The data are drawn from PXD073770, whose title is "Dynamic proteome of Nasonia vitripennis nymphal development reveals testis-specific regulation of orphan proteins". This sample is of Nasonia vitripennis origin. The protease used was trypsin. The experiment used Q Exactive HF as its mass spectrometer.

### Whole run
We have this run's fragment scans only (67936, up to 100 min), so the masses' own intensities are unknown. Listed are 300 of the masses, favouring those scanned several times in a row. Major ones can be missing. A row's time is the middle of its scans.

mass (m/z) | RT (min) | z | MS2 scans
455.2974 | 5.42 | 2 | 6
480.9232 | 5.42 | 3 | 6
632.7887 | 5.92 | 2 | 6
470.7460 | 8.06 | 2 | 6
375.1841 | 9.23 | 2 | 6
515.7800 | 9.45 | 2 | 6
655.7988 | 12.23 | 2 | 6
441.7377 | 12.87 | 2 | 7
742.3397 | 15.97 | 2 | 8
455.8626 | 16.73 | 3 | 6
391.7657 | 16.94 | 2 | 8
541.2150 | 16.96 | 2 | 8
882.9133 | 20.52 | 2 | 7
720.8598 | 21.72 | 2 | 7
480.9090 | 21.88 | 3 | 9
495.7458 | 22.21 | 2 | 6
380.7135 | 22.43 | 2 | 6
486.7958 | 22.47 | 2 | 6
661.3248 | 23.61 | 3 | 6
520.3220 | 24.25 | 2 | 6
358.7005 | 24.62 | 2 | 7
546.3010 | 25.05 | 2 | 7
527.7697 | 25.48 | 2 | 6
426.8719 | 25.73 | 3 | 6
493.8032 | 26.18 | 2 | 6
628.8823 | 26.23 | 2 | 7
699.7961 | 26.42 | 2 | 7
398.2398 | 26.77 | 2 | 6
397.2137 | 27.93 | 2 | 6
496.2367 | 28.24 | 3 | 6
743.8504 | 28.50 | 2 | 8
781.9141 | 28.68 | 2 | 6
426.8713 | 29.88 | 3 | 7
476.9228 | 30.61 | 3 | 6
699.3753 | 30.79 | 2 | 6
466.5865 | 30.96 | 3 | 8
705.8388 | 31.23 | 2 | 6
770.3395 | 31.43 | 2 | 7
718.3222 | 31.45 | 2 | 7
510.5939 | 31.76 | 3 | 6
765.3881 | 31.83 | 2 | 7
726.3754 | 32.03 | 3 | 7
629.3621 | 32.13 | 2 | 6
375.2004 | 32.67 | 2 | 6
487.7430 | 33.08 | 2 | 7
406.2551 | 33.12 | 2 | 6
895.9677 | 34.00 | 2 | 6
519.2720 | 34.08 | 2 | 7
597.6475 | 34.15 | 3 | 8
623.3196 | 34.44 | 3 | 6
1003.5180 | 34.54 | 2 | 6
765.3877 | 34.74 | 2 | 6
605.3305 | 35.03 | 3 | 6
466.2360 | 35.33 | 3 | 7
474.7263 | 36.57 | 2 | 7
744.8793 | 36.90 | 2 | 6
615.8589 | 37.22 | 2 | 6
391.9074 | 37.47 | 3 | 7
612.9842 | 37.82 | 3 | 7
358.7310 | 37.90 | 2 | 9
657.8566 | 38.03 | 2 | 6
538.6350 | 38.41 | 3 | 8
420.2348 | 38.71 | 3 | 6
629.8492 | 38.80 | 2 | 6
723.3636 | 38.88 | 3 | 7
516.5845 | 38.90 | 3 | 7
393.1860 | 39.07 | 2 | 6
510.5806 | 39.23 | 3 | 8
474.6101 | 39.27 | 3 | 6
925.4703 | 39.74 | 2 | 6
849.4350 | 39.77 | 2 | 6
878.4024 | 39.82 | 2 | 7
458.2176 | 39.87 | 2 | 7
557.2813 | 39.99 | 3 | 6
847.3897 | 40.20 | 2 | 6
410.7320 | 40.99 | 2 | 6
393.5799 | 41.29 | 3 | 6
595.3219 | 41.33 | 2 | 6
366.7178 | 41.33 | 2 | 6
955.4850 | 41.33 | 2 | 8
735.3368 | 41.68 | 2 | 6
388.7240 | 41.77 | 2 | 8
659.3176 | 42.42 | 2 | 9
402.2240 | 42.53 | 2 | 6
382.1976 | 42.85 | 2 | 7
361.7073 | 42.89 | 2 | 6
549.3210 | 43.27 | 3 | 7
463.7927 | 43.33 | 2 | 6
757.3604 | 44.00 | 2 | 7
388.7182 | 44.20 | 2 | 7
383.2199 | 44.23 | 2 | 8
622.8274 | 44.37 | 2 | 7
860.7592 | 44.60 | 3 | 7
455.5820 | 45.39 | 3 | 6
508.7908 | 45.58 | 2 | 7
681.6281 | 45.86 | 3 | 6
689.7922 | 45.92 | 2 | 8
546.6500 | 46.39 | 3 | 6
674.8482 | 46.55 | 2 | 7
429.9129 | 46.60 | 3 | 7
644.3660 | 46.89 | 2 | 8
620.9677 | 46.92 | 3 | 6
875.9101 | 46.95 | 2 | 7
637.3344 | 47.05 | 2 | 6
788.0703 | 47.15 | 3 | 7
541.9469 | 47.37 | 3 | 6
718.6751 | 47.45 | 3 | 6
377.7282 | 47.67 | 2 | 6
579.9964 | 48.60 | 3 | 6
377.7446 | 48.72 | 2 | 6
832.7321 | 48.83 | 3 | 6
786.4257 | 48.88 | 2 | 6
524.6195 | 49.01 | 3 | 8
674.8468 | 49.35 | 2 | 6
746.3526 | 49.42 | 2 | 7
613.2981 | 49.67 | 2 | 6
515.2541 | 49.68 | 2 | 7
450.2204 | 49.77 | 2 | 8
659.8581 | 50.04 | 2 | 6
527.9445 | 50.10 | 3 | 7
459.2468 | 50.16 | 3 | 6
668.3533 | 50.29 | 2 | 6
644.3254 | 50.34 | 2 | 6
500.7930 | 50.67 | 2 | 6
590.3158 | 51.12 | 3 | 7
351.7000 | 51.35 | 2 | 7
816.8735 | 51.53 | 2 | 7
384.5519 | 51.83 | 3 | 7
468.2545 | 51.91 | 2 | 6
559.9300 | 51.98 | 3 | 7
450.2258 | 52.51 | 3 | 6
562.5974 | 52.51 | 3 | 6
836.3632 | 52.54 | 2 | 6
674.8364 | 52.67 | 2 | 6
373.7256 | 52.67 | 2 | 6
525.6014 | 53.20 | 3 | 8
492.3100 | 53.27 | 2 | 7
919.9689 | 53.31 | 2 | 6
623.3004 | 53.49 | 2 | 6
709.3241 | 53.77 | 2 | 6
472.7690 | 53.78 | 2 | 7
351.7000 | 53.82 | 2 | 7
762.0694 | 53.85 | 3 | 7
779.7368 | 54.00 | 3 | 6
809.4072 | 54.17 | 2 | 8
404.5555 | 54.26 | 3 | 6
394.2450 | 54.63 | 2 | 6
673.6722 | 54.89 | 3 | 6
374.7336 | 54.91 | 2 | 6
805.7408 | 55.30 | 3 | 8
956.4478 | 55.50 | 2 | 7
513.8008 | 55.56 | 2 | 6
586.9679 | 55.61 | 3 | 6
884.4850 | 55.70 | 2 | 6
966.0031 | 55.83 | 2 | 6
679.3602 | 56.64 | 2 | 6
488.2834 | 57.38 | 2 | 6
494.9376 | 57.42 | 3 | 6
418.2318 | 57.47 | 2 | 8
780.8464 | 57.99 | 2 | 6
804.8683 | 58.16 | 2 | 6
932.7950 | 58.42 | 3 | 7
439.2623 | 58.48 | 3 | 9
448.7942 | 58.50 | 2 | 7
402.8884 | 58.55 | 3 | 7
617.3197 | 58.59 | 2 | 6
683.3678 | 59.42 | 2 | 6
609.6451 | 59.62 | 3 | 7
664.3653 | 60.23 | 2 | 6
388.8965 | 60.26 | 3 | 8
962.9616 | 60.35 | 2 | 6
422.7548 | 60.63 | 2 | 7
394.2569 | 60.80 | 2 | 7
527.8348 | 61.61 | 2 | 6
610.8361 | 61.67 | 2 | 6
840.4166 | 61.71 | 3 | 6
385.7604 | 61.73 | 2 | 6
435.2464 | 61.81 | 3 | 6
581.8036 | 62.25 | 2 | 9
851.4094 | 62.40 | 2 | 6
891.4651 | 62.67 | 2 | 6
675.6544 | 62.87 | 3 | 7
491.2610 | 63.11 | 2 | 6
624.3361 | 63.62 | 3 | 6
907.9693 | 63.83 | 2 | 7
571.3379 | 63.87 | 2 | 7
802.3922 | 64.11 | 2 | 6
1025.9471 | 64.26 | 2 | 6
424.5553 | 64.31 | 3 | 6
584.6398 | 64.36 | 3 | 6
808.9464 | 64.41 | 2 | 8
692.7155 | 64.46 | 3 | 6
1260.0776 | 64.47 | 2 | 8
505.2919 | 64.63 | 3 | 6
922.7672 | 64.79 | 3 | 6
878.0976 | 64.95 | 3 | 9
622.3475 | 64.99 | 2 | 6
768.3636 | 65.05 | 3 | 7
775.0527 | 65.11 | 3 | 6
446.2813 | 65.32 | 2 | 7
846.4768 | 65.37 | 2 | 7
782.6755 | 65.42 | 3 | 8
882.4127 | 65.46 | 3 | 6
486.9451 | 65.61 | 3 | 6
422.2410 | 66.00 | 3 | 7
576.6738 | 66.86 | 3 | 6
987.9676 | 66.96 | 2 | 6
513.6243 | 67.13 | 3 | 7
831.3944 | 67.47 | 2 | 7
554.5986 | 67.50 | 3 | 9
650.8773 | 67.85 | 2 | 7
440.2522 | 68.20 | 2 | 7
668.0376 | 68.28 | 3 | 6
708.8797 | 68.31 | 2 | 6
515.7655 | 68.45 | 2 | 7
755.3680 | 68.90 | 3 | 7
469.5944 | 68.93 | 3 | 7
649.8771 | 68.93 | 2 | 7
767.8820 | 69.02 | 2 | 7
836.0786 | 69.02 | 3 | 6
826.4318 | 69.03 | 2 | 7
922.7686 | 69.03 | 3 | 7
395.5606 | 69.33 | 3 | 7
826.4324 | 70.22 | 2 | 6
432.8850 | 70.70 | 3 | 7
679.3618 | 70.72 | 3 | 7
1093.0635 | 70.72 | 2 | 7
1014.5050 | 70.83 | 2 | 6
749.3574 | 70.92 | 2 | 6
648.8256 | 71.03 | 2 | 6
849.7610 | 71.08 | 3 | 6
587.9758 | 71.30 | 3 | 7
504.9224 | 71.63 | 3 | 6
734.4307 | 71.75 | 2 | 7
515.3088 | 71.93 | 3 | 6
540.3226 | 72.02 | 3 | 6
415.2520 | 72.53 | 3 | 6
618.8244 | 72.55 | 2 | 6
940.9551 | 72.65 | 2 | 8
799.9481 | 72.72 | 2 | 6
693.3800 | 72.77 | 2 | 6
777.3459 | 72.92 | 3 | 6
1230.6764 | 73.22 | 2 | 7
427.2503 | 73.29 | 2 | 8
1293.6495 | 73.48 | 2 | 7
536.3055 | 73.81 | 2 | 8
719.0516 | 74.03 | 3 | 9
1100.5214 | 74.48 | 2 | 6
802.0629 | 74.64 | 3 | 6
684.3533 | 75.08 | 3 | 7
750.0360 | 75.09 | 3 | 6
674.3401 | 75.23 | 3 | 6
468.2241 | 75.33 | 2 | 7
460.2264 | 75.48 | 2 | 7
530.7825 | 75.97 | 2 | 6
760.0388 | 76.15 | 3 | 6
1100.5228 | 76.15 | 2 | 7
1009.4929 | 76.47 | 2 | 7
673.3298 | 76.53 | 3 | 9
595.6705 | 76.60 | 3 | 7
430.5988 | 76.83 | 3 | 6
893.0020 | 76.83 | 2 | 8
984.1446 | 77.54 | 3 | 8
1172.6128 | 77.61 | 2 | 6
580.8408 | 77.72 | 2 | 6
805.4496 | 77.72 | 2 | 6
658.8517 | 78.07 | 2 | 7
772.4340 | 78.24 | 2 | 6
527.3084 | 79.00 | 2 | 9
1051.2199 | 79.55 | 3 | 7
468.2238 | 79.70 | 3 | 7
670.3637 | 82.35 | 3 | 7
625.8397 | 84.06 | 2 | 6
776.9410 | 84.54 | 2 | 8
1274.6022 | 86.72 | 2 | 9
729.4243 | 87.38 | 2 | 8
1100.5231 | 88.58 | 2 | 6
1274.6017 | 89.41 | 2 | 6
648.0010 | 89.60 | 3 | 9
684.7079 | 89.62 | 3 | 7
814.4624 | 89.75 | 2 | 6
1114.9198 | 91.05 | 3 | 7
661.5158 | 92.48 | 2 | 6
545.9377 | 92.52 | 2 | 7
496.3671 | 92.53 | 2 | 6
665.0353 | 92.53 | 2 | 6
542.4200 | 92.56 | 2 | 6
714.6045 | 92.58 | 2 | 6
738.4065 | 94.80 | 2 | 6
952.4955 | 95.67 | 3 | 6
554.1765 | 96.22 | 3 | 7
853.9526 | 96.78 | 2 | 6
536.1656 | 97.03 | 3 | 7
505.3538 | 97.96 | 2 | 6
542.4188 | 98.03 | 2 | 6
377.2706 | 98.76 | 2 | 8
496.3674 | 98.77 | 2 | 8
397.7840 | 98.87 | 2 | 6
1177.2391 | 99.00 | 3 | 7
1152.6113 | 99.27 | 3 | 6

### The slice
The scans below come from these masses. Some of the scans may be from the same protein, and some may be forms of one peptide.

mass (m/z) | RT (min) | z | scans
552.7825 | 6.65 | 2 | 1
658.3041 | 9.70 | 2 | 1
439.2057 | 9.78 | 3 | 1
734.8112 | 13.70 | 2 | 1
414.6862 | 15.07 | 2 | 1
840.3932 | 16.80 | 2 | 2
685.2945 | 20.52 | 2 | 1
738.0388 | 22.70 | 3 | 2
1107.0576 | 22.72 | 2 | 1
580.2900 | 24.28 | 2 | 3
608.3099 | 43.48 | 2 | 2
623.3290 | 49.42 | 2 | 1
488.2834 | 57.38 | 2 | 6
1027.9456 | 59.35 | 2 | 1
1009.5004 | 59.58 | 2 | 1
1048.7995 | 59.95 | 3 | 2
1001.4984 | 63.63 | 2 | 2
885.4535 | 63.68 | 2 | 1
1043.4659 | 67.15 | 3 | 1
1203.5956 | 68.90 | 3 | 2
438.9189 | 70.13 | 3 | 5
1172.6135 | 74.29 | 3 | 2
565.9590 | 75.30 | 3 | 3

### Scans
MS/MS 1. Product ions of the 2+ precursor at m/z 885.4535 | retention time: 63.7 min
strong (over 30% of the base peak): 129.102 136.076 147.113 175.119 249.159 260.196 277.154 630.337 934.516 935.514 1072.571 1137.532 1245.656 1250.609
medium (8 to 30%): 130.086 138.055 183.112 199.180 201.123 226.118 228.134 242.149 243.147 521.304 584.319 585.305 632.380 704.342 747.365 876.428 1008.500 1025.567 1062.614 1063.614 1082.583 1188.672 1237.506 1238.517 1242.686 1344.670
Hits:
1. YLNKLEVEEFEDIK picked at isotope +1 - 0.85
2. something else - 0.15
From: Protein SET (100118216, A0A7M7G4G2)
Peak annotations: 147.113: y1 +K, 260.196: y2 +I, 1008.500: y8, 1137.532: y9 +E, 1250.609: y10 +L, 277.154: b2 +YL, 632.380: b5 +NKL, 129.102: y1-18, 130.086: y1-17, 249.159: a2, 876.428: parent-17(2+), 136.076: imm Y

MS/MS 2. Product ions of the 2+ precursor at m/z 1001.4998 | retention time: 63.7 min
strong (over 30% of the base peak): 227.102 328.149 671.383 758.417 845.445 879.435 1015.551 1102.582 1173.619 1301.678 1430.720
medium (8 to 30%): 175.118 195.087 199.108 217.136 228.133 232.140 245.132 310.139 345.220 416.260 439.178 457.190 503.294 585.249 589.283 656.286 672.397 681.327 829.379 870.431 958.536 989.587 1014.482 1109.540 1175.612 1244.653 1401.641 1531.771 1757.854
Hits:
1. MLPETEGAASGLSSPASALGR - 0.99
From: J domain-containing protein (100115428, A0A7M7QAY7)
Peak annotations: 175.118: y1 +R, 232.140: y2 +G, 345.220: y3 +L, 416.260: y4 +A, 503.294: y5 +S, 671.383: y7 +PA, 758.417: y8 +S, 845.445: y9 +S, 958.536: y10 +L, 1015.551: y11 +G, 1102.582: y12 +S, 1173.619: y13 +A, 1244.653: y14 +A, 1301.678: y15 +G, 1430.720: y16 +E, 1531.771: y17 +T, 1757.854: y19 +PE, 879.435: y19(2+), 245.132: b2 +ML, 829.379: b8, 870.431: y19-18(2+), 217.136: a2, 199.108: int PE-28, 227.102: int PE, 310.139: int PET-18, 328.149: int PET, 457.190: int PETE, 585.249: int PETEGA

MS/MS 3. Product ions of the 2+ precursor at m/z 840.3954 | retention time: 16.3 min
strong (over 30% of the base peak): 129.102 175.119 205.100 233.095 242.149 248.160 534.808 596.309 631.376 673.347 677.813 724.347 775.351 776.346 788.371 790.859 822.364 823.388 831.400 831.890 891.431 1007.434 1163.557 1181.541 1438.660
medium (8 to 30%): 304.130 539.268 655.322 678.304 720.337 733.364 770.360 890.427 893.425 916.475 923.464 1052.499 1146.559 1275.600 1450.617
Hits: unknown

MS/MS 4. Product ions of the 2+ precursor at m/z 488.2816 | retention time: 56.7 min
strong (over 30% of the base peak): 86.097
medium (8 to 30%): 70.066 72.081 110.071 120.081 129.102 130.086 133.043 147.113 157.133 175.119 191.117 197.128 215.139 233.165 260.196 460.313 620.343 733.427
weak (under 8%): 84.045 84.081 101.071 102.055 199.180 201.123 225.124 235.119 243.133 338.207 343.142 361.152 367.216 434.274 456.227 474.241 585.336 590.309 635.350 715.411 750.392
Hits:
1. ELLC[Carbamidomethyl]TVLK - 0.99
From: Eukaryotic translation initiation factor 5A (100115070, K7IUS7)
Peak annotations: 147.113: y1 +K, 260.196: y2 +L, 460.313: y4 +TV, 620.343: y5 +C[Carbamidomethyl], 733.427: y6 +L, 367.216: y6(2+), 243.133: b2 +EL, 129.102: y1-18, 130.086: y1-17, 715.411: y6-18, 225.124: b2-18, 338.207: b3-18, 102.055: a1, 215.139: a2, 201.123: int TV, 343.142: int C[Carbamidomethyl]TV-18, 361.152: int C[Carbamidomethyl]TV, 72.081: imm V, 84.045: imm E-18, 84.081: imm K-17, 86.097: imm L/I, 133.043: imm C(cam)

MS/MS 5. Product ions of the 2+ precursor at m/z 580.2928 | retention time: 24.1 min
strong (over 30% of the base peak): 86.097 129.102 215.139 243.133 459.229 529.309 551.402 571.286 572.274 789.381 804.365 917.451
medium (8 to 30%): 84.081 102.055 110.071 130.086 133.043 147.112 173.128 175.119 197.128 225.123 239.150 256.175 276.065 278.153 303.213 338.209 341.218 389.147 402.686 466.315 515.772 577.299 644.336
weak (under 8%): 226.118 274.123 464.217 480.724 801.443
Hits:
1. EILC[Carbamidomethyl]DPEKR - 0.99
From: J domain-containing protein (100115428, A0A7M7QAY7)
Peak annotations: 175.119: y1 +R, 303.213: y2 +K, 529.309: y4 +PE, 644.336: y5 +D, 804.365: y6 +C[Carbamidomethyl], 402.686: y6(2+), 917.451: y7 +L, 459.229: y7(2+), 515.772: y8(2+) +I, 243.133: b2 +EI, 225.123: b2-18, 338.209: b3-18, 102.055: a1, 215.139: a2, 571.286: parent-18(2+), 274.123: int LC[Carbamidomethyl], 276.065: int C[Carbamidomethyl]D, 389.147: int LC[Carbamidomethyl]D, 84.081: imm K-17, 86.097: imm L/I, 133.043: imm C(cam)

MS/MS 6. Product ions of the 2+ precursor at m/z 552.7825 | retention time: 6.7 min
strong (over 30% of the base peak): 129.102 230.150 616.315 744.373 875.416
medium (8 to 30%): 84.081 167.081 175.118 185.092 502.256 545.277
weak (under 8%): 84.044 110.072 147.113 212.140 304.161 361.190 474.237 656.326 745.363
Hits:
1. TKMQAANANR - 0.99
From: J domain-containing protein (100115428, A0A7M7QAY7)
Peak annotations: 175.118: y1 +R, 474.237: y4 +NAN, 545.277: y5 +A, 616.315: y6 +A, 744.373: y7 +Q, 875.416: y8 +M, 502.256: y9(2+) +K, 230.150: b2 +TK, 361.190: b3 +M, 745.363: b7, 212.140: b2-18, 84.044: imm Q-17, 84.081: imm K-17

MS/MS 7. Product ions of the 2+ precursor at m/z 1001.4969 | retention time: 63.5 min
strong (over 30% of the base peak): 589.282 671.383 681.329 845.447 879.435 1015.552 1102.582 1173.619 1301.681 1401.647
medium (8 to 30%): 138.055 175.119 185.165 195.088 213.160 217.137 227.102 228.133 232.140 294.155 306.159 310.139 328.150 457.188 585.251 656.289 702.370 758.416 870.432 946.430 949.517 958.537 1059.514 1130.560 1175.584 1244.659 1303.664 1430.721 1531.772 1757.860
The same precursor as scan 2 and at about the same time. Recurring here: that scan's y12, y13, y14, y15, y16, y17, y19 and y19(2+).
Hits:
1. MLPETEGAASGLSSPASALGR - 0.99
From: J domain-containing protein (100115428, A0A7M7QAY7)
Peak annotations: 175.119: y1 +R, 232.140: y2 +G, 671.383: y7, 758.416: y8 +S, 845.447: y9 +S, 958.537: y10 +L, 1015.552: y11 +G, 1102.582: y12 +S, 1173.619: y13 +A, 1244.659: y14 +A, 1301.681: y15 +G, 1430.721: y16 +E, 1531.772: y17 +T, 1757.860: y19 +PE, 879.435: y19(2+), 870.432: y19-18(2+), 217.137: a2, 227.102: int PE, 310.139: int PET-18, 328.150: int PET, 585.251: int PETEGA
Likely interfering peptide: LVTADENMAIEDIPSEEK, charge 2, m/z 1002.47; its peaks: 213.160: b2, 589.282: y5, 702.370: y6, 946.430: y8, 1059.514: y9, 1130.560: y10

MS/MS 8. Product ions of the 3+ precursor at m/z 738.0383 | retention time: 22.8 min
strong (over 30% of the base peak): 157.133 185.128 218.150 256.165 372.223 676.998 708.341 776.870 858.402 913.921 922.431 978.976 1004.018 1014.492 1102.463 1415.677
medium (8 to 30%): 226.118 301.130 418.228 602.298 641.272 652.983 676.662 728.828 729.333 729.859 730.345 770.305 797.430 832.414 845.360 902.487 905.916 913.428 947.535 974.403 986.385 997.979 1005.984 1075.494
Hits:
1. ALALQYHPDKNEGNKDAEAK - 0.99
From: J domain-containing protein (100115428, A0A7M7QAY7)
Peak annotations: 218.150: y2 +AK, 418.228: y4 +AE, 832.414: y8, 1075.494: y10 +NE, 602.298: y11(2+) +K, 1415.677: y13 +PD, 708.341: y13(2+), 776.870: y14(2+) +H, 858.402: y15(2+) +Y, 922.431: y16(2+) +Q, 978.976: y17(2+) +L, 652.983: y17(3+), 1014.492: y18(2+) +A, 676.662: y18(3+), 185.128: b2 +AL, 256.165: b3 +A, 797.430: b7, 997.979: b18(2+), 913.428: y16-18(2+), 913.921: y16-17(2+), 1005.984: y18-17(2+), 157.133: a2, 301.130: int YH, 676.998: y18(3+) iso1

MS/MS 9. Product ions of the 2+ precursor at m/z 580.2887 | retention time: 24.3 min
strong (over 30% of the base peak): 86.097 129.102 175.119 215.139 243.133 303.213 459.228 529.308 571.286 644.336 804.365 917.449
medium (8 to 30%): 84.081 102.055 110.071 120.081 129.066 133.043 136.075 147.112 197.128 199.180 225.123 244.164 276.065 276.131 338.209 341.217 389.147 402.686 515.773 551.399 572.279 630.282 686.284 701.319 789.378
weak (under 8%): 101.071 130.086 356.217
Same precursor as scan 5 and at about the same time. Shared peaks include scan 5's y2, y4, y5, y6, y6(2+), y7, y7(2+) and y8(2+).
Hits:
1. EILC[Carbamidomethyl]DPEKR - 0.90
From: J domain-containing protein (100115428, A0A7M7QAY7)
Peak annotations: 175.119: y1 +R, 303.213: y2 +K, 529.308: y4 +PE, 644.336: y5 +D, 804.365: y6 +C[Carbamidomethyl], 402.686: y6(2+), 917.449: y7 +L, 459.228: y7(2+), 515.773: y8(2+) +I, 243.133: b2 +EI, 356.217: b3 +L, 225.123: b2-18, 338.209: b3-18, 102.055: a1, 215.139: a2, 571.286: parent-18(2+), 276.065: int C[Carbamidomethyl]D, 389.147: int LC[Carbamidomethyl]D, 84.081: imm K-17, 86.097: imm L/I, 133.043: imm C(cam)

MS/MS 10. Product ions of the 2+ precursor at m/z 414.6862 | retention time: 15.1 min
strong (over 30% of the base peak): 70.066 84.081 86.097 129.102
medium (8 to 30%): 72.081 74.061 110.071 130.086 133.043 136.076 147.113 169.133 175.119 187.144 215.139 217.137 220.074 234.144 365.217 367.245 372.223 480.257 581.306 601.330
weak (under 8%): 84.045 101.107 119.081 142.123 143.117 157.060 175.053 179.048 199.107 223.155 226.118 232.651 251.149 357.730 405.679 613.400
Hits:
1. C[Carbamidomethyl]STGTFR - 0.90
From: Plexin domain-containing protein 2 (A0A7M7J190)
Peak annotations: 175.119: y1 +R, 480.257: y4 +GTF, 581.306: y5 +T, 133.043: a1, 220.074: a2, 405.679: parent-18(2+), 74.061: imm T

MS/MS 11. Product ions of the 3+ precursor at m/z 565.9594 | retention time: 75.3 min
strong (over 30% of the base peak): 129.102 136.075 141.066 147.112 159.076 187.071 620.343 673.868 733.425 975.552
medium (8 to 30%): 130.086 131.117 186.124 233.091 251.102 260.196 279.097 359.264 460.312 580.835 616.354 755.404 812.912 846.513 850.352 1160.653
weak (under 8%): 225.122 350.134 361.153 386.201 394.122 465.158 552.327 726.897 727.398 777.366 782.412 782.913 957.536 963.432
Compared with scan 4, this peptide measures about 720.31 Da heavier. The peaks in common include that scan's y1, y2, y4, y5 and y6. Shifted by that mass: scan 4's b2 to 963.432 (b9 here).
Hits:
1. ADYDAGKELLC[Carbamidomethyl]TVLK - 0.99
From: Eukaryotic translation initiation factor 5A (100115070, K7IUS7)
Peak annotations: 147.112: y1 +K, 260.196: y2 +L, 359.264: y3 +V, 460.312: y4 +T, 620.343: y5 +C[Carbamidomethyl], 733.425: y6 +L, 846.513: y7 +L, 975.552: y8 +E, 552.327: y9(2+) +K, 580.835: y10(2+) +G, 616.354: y11(2+) +A, 673.868: y12(2+) +D, 755.404: y13(2+) +Y, 812.912: y14(2+) +D, 187.071: b2 +AD, 350.134: b3 +Y, 465.158: b4 +D, 850.352: b8, 963.432: b9 +L, 129.102: y1-18, 130.086: y1-17, 957.536: y8-18, 159.076: a2, 186.124: int GK, 251.102: int DY-28, 279.097: int DY, 361.153: int C[Carbamidomethyl]TV, 386.201: int AGKE, 394.122: int DYD, 136.075: imm Y

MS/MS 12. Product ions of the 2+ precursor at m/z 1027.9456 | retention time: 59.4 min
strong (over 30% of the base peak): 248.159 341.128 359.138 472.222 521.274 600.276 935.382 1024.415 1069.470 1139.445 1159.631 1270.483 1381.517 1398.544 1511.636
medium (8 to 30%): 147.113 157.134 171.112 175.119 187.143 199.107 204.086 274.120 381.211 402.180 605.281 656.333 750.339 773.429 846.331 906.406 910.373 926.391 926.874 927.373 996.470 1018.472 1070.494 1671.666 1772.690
Hits:
1. ALPTC[Carbamidomethyl]LQMDNC[Carbamidomethyl]NDC[Carbamidomethyl]LTK picked at isotope +1 - 0.99
From: Plexin domain-containing protein 2 (A0A7M7J190)
Peak annotations: 147.113: y1 +K, 248.159: y2 +T, 521.274: y4 +C[Carbamidomethyl]L, 750.339: y6 +ND, 910.373: y7 +C[Carbamidomethyl], 1024.415: y8 +N, 1139.445: y9 +D, 1270.483: y10 +M, 1398.544: y11 +Q, 1511.636: y12 +L, 1671.666: y13 +C[Carbamidomethyl], 1772.690: y14 +T, 935.382: y15(2+) +P, 656.333: b6, 1381.517: y11-17, 926.874: y15-17(2+), 157.134: a2, 171.112: int PT-28, 199.107: int PT, 274.120: int C[Carbamidomethyl]L, 341.128: int PTC[Carbamidomethyl]-18, 359.138: int PTC[Carbamidomethyl], 402.180: int C[Carbamidomethyl]LQ, 472.222: int LPTC[Carbamidomethyl], 600.276: int PTC[Carbamidomethyl]LQ, 927.373: y15-17(2+) iso1

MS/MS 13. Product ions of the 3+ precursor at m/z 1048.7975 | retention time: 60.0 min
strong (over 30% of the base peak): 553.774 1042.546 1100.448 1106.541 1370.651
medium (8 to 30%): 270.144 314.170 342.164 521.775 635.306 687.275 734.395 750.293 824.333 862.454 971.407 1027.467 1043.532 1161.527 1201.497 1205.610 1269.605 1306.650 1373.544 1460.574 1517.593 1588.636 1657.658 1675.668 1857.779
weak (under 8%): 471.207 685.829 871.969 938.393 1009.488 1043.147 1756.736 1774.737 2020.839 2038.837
Hits:
1. [Acetyl]-ADIEDTHFETGDSGASVTYPM[Oxidation]QC[Carbamidomethyl]SALRK - 0.99
From: Eukaryotic translation initiation factor 5A (100115070, K7IUS7)
Peak annotations: 734.395: y6, 862.454: y7 +Q, 1009.488: y8 +M[Oxidation], 1106.541: y9 +P, 553.774: y9(2+), 1269.605: y10 +Y, 635.306: y10(2+), 1370.651: y11 +T, 685.829: y11(2+), 342.164: b3 +[Acetyl]-ADI, 471.207: b4 +E, 687.275: b6 +DT, 824.333: b7 +H, 971.407: b8 +F, 1100.448: b9 +E, 1201.497: b10 +T, 1373.544: b12 +GD, 1460.574: b13 +S, 1517.593: b14 +G, 1588.636: b15 +A, 1675.668: b16 +S, 1774.737: b17 +V, 938.393: b18(2+) +T, 2038.837: b19 +Y, 1042.546: y9-64, 521.775: y9-64(2+), 1205.610: y10-64, 1306.650: y11-64, 750.293: b14-18(2+), 1657.658: b16-18, 1756.736: b17-18, 1857.779: b18-18, 2020.839: b19-18, 314.170: a3, 1027.467: parent-64(3+)

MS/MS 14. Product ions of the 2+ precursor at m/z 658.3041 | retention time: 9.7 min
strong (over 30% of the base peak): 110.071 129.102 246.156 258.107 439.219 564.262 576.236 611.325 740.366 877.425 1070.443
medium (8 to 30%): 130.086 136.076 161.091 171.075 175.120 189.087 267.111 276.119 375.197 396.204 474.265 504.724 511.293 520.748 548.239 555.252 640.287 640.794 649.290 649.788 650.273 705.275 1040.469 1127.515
Hits:
1. STSYHEHVEAR - 0.99
From: Plexin domain-containing protein 2 (A0A7M7J190)
Peak annotations: 175.120: y1 +R, 246.156: y2 +A, 375.197: y3 +E, 474.265: y4 +V, 611.325: y5 +H, 740.366: y6 +E, 877.425: y7 +H, 439.219: y7(2+), 520.748: y8(2+) +Y, 1127.515: y9 +S, 564.262: y9(2+), 189.087: b2 +ST, 276.119: b3 +S, 576.236: b5 +YH, 705.275: b6 +E, 1070.443: b9 +HVE, 555.252: y9-18(2+), 171.075: b2-18, 258.107: b3-18, 161.091: a2, 649.290: parent-18(2+), 649.788: parent-17(2+), 110.071: imm H, 136.076: imm Y

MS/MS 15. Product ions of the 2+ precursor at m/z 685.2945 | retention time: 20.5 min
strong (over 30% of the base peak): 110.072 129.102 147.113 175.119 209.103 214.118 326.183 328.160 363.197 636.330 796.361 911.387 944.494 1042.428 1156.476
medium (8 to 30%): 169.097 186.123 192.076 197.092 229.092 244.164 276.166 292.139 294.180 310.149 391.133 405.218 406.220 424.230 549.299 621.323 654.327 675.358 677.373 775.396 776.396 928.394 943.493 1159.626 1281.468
Hits:
1. VNNMDC[Carbamidomethyl]SSVSTR - 0.99
From: Discs large 5 (A0A7M7ISK2)
Peak annotations: 175.119: y1 +R, 276.166: y2 +T, 363.197: y3 +S, 549.299: y5 +SV, 636.330: y6 +S, 796.361: y7 +C[Carbamidomethyl], 911.387: y8 +D, 1042.428: y9 +M, 1156.476: y10 +N, 214.118: b2 +VN, 328.160: b3 +N, 197.092: b2-17, 310.149: b3-18, 186.123: a2, 229.092: int NN

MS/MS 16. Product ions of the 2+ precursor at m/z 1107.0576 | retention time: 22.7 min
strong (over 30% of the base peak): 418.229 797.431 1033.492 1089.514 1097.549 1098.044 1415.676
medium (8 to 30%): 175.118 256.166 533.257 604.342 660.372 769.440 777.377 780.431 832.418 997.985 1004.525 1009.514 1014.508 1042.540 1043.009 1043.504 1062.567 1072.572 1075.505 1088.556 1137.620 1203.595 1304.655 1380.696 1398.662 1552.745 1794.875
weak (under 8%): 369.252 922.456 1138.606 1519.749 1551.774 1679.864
Hits:
1. ALALQYHPDKNEGNKDAEAK picked at isotope +1 - 0.99
From: J domain-containing protein (100115428, A0A7M7QAY7)
Peak annotations: 418.229: y4, 533.257: y5 +D, 832.418: y8 +GNK, 1075.505: y10 +NE, 1203.595: y11 +K, 1415.676: y13 +PD, 1552.745: y14 +H, 1014.508: y18(2+), 256.166: b3 +ALA, 369.252: b4 +L, 660.372: b6 +QY, 797.431: b7 +H, 1009.514: b9 +PD, 1137.620: b10 +K, 1380.696: b12 +NE, 1551.774: b14 +GN, 1679.864: b15 +K, 1794.875: b16 +D, 997.985: b18(2+) +AE, 1033.492: b19(2+) +A, 1398.662: y13-17, 769.440: a7, 1097.549: parent-18(2+), 1098.044: parent-17(2+)

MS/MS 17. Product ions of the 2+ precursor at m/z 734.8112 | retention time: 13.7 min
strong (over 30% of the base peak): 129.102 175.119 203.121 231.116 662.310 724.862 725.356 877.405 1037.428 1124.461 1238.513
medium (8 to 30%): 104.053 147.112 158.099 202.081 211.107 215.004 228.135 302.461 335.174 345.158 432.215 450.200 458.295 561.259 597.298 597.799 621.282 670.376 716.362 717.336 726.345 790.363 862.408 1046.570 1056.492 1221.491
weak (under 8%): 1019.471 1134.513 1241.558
Hits:
1. MVNSC[Carbamidomethyl]SQTEQER - 0.99
From: Discs large 5 (A0A7M7ISK2)
Peak annotations: 175.119: y1 +R, 432.215: y3 +QE, 561.259: y4 +E, 662.310: y5 +T, 790.363: y6 +Q, 877.405: y7 +S, 1037.428: y8 +C[Carbamidomethyl], 1124.461: y9 +S, 1238.513: y10 +N, 231.116: b2 +MV, 345.158: b3 +N, 1221.491: y10-17, 203.121: a2, 202.081: int NS, 104.053: imm M

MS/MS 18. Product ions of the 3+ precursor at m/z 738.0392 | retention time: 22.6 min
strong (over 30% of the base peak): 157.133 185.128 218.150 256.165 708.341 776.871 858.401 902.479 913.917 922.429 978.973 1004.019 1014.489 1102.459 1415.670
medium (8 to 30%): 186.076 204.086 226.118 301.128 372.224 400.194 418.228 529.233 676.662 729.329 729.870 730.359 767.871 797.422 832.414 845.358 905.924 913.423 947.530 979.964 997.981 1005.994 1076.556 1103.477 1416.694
The same precursor as scan 8 and at about the same time. Recurring here: scan 8's y13, y13(2+), y14(2+), y15(2+), y16(2+), y17(2+), y18(2+) and y18(3+).
Hits:
1. ALALQYHPDKNEGNKDAEAK - 0.90
From: J domain-containing protein (100115428, A0A7M7QAY7)
Peak annotations: 218.150: y2 +AK, 418.228: y4 +AE, 832.414: y8, 1415.670: y13, 708.341: y13(2+), 776.871: y14(2+) +H, 858.401: y15(2+) +Y, 922.429: y16(2+) +Q, 978.973: y17(2+) +L, 1014.489: y18(2+) +A, 676.662: y18(3+), 185.128: b2 +AL, 256.165: b3 +A, 797.422: b7, 997.981: b18(2+), 913.423: y16-18(2+), 913.917: y16-17(2+), 767.871: b14-17(2+), 157.133: a2, 301.128: int YH

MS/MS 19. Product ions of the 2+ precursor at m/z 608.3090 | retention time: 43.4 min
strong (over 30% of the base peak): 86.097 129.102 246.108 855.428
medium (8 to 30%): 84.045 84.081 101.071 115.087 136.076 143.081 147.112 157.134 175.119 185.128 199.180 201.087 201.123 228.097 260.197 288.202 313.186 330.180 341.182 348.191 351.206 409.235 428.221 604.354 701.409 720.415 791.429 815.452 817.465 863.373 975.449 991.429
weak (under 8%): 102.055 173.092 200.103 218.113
Hits: not identified

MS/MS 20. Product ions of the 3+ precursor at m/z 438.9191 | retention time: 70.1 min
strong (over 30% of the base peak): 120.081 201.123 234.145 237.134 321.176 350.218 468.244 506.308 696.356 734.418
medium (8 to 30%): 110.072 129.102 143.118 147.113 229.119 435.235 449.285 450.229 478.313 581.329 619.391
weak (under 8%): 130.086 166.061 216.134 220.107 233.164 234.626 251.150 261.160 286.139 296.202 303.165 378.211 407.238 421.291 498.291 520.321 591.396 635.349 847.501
Hits:
1. VHLVGIDIFSSK - 0.99
From: Eukaryotic translation initiation factor 5A (100115070, K7IUS7)
Peak annotations: 147.113: y1 +K, 234.145: y2 +S, 321.176: y3 +S, 468.244: y4 +F, 234.626: y4(2+), 581.329: y5 +I, 696.356: y6 +D, 237.134: b2 +VH, 350.218: b3 +L, 449.285: b4 +V, 506.308: b5 +G, 619.391: b6 +I, 734.418: b7 +D, 847.501: b8 +I, 129.102: y1-18, 130.086: y1-17, 216.134: y2-18, 303.165: y3-18, 421.291: a4, 478.313: a5, 591.396: a6, 201.123: int ID-28, 229.119: int ID, 233.164: int IF-28, 251.150: int HL, 261.160: int IF, 286.139: int GID, 407.238: int HLVG, 110.072: imm H, 120.081: imm F

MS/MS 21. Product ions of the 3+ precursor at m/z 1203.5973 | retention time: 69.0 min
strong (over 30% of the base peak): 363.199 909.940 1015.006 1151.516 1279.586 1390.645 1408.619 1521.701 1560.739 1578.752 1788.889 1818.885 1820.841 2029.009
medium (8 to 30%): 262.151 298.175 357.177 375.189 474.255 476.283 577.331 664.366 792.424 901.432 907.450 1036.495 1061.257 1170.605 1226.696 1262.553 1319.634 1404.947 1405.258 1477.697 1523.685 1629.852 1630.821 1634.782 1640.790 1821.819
Hits: no reliable match

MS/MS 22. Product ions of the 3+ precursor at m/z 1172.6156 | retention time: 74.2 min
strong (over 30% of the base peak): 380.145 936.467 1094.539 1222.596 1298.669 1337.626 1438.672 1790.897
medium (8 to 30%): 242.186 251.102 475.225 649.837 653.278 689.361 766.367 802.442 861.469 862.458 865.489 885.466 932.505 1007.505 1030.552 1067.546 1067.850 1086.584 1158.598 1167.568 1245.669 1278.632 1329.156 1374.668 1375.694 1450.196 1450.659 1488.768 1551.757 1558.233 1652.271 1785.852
Hits: no reliable match

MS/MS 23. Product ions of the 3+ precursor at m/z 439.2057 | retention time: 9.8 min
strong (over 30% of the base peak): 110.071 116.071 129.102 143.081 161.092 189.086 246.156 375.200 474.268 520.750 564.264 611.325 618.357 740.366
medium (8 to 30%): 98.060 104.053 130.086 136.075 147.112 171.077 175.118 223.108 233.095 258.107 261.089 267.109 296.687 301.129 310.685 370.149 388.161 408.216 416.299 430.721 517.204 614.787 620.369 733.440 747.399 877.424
Same neutral mass as scan 14, in a different charge state and at about the same time. Recurring here: that scan's y2, y3, y4, y5, y6, y7, y8(2+) and y9(2+).
Hits:
1. STSYHEHVEAR - 0.99
From: Plexin domain-containing protein 2 (A0A7M7J190)
Peak annotations: 175.118: y1 +R, 246.156: y2 +A, 375.200: y3 +E, 474.268: y4 +V, 611.325: y5 +H, 740.366: y6 +E, 877.424: y7 +H, 520.750: y8(2+) +Y, 564.264: y9(2+) +S, 614.787: y10(2+) +T, 189.086: b2 +ST, 171.077: b2-18, 258.107: b3-18, 161.092: a2, 267.109: int HE, 301.129: int YH, 370.149: int SYH-18, 388.161: int SYH, 517.204: int SYHE, 110.071: imm H, 136.075: imm Y

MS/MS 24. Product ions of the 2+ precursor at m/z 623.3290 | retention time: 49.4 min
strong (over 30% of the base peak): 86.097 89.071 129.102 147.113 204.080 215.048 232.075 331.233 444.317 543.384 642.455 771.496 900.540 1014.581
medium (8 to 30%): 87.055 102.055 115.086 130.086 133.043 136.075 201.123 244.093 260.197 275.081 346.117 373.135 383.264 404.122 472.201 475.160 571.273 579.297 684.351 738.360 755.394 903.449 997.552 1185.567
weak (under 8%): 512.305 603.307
Hits:
1. AC[Carbamidomethyl]NEEVVIAIK - 0.99
From: Eukaryotic translation initiation factor 5A (100115070, K7IUS7)
Peak annotations: 147.113: y1 +K, 260.197: y2 +I, 331.233: y3 +A, 444.317: y4 +I, 543.384: y5 +V, 642.455: y6 +V, 771.496: y7 +E, 900.540: y8 +E, 1014.581: y9 +N, 232.075: b2 +AC[Carbamidomethyl], 346.117: b3 +N, 475.160: b4 +E, 129.102: y1-18, 130.086: y1-17, 997.552: y9-17, 579.297: y10-17(2+), 204.080: a2, 244.093: int NE, 275.081: int C[Carbamidomethyl]N, 373.135: int NEE, 383.264: int VVIA, 404.122: int C[Carbamidomethyl]NE, 472.201: int NEEV, 86.097: imm L/I, 87.055: imm N, 102.055: imm E, 133.043: imm C(cam)

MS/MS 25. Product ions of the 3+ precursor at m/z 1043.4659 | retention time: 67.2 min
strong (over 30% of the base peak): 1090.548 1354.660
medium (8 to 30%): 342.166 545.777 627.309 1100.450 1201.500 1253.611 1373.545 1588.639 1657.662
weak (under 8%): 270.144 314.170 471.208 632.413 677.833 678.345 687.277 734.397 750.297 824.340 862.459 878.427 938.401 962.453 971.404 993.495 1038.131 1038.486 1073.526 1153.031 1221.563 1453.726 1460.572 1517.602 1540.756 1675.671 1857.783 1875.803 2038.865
Compared with scan 13, the neutral mass is about 15.99 Da lighter. Recurring here: scan 13's b13, b14, b15, b16, b18(2+), b19, y6 and y7. Shifted by that mass, divided by the ion's charge: that scan's y8 to 993.495, y9 to 1090.548, y9(2+) to 545.777, y10 to 1253.611, y10(2+) to 627.309.
Hits:
1. [Acetyl]-ADIEDTHFETGDSGASVTYPMQC[Carbamidomethyl]SALRK - 0.99
From: Eukaryotic translation initiation factor 5A (100115070, K7IUS7)
Peak annotations: 734.397: y6, 862.459: y7 +Q, 993.495: y8 +M, 1090.548: y9 +P, 545.777: y9(2+), 1253.611: y10 +Y, 627.309: y10(2+), 1354.660: y11 +T, 677.833: y11(2+), 1453.726: y12 +V, 1540.756: y13 +S, 878.427: y16(2+) +SGA, 1153.031: y21(2+), 1221.563: y22(2+) +H, 342.166: b3 +[Acetyl]-ADI, 471.208: b4 +E, 687.277: b6 +DT, 824.340: b7 +H, 971.404: b8 +F, 1100.450: b9 +E, 1201.500: b10 +T, 1373.545: b12 +GD, 1460.572: b13 +S, 1517.602: b14 +G, 1588.639: b15 +A, 1675.671: b16 +S, 938.401: b18(2+) +VT, 2038.865: b19 +Y, 1073.526: y9-17, 750.297: b14-18(2+), 1657.662: b16-18, 1857.783: b18-18, 314.170: a3

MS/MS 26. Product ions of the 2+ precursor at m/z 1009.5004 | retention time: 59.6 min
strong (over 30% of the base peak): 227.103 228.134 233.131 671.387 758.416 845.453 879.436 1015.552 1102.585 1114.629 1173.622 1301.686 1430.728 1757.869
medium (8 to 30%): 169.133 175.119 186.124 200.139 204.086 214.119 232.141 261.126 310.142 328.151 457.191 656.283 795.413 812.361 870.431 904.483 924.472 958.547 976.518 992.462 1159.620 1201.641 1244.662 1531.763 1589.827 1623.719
Compared with scan 2, this peptide measures about 16.00 Da heavier. Shared peaks include scan 2's y12, y13, y14, y15, y16, y17, y19 and y19(2+). Moved by the same mass: scan 2's b2 to 261.126.
Hits:
1. M[Oxidation]LPETEGAASGLSSPASALGR - 0.99
From: J domain-containing protein (100115428, A0A7M7QAY7)
Peak annotations: 175.119: y1 +R, 232.141: y2 +G, 671.387: y7, 758.416: y8 +S, 845.453: y9 +S, 1015.552: y11 +GL, 1102.585: y12 +S, 1173.622: y13 +A, 1244.662: y14 +A, 1301.686: y15 +G, 1430.728: y16 +E, 1531.763: y17 +T, 1757.869: y19 +PE, 879.436: y19(2+), 261.126: b2 +M[Oxidation]L, 870.431: y19-18(2+), 233.131: a2, 227.103: int PE, 310.142: int PET-18, 328.151: int PET, 457.191: int PETE

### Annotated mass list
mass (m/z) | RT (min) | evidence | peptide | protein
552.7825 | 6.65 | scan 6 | TKMQAANANR | J domain-containing protein (A0A7M7QAY7)
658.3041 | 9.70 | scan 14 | STSYHEHVEAR | Plexin domain-containing protein 2 (A0A7M7J190)
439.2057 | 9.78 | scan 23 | STSYHEHVEAR | Plexin domain-containing protein 2 (A0A7M7J190)
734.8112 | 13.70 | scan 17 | MVNSC[Carbamidomethyl]SQTEQER | Discs large 5 (A0A7M7ISK2)
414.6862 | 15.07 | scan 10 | C[Carbamidomethyl]STGTFR | Plexin domain-containing protein 2 (A0A7M7J190)
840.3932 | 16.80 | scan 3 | unassigned | -
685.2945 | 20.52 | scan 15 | VNNMDC[Carbamidomethyl]SSVSTR | Discs large 5 (A0A7M7ISK2)
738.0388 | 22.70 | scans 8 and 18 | ALALQYHPDKNEGNKDAEAK | J domain-containing protein (A0A7M7QAY7)
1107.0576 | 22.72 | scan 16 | ALALQYHPDKNEGNKDAEAK picked at isotope +1 | J domain-containing protein (A0A7M7QAY7)
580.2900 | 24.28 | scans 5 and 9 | EILC[Carbamidomethyl]DPEKR | J domain-containing protein (A0A7M7QAY7)
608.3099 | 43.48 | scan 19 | unassigned | -
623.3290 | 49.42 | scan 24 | AC[Carbamidomethyl]NEEVVIAIK | Eukaryotic translation initiation factor 5A (K7IUS7)
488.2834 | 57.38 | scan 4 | ELLC[Carbamidomethyl]TVLK | Eukaryotic translation initiation factor 5A (K7IUS7)
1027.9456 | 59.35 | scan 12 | ALPTC[Carbamidomethyl]LQMDNC[Carbamidomethyl]NDC[Carbamidomethyl]LTK picked at isotope +1 | Plexin domain-containing protein 2 (A0A7M7J190)
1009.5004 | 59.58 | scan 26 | M[Oxidation]LPETEGAASGLSSPASALGR | J domain-containing protein (A0A7M7QAY7)
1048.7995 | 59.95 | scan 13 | [Acetyl]-ADIEDTHFETGDSGASVTYPM[Oxidation]QC[Carbamidomethyl]SALRK | Eukaryotic translation initiation factor 5A (K7IUS7)
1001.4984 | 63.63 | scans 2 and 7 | MLPETEGAASGLSSPASALGR | J domain-containing protein (A0A7M7QAY7)
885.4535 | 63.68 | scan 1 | YLNKLEVEEFEDIK picked at isotope +1 | Protein SET (A0A7M7G4G2)
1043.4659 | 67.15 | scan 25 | [Acetyl]-ADIEDTHFETGDSGASVTYPMQC[Carbamidomethyl]SALRK | Eukaryotic translation initiation factor 5A (K7IUS7)
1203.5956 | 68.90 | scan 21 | unassigned | -
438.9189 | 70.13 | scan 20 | VHLVGIDIFSSK | Eukaryotic translation initiation factor 5A (K7IUS7)
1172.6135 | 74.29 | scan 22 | unassigned | -
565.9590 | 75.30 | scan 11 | ADYDAGKELLC[Carbamidomethyl]TVLK | Eukaryotic translation initiation factor 5A (K7IUS7)

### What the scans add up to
- Scans 2, 5, 6, 7, 8, 9, 16, 18 and 26: 4 peptides of J domain-containing protein (100115428, A0A7M7QAY7). These scans cover residues 39-58, 72-80 and 120-150 of its 186 residues.
- Scans 4, 11, 13, 20, 24 and 25: 5 peptides of Eukaryotic translation initiation factor 5A (100115070, K7IUS7). These scans cover residues 2-29, 58-69 and 128-153 of its 160 residues.
- Scans 10, 12, 14 and 23: 3 peptides of Plexin domain-containing protein 2 (A0A7M7J190). These scans cover residues 478-494, 509-515 and 540-550 of its 649 residues.
- Scans 15 and 17: 2 peptides of Discs large 5 (A0A7M7ISK2). These scans cover residues 590-601 and 733-744 of its 1962 residues.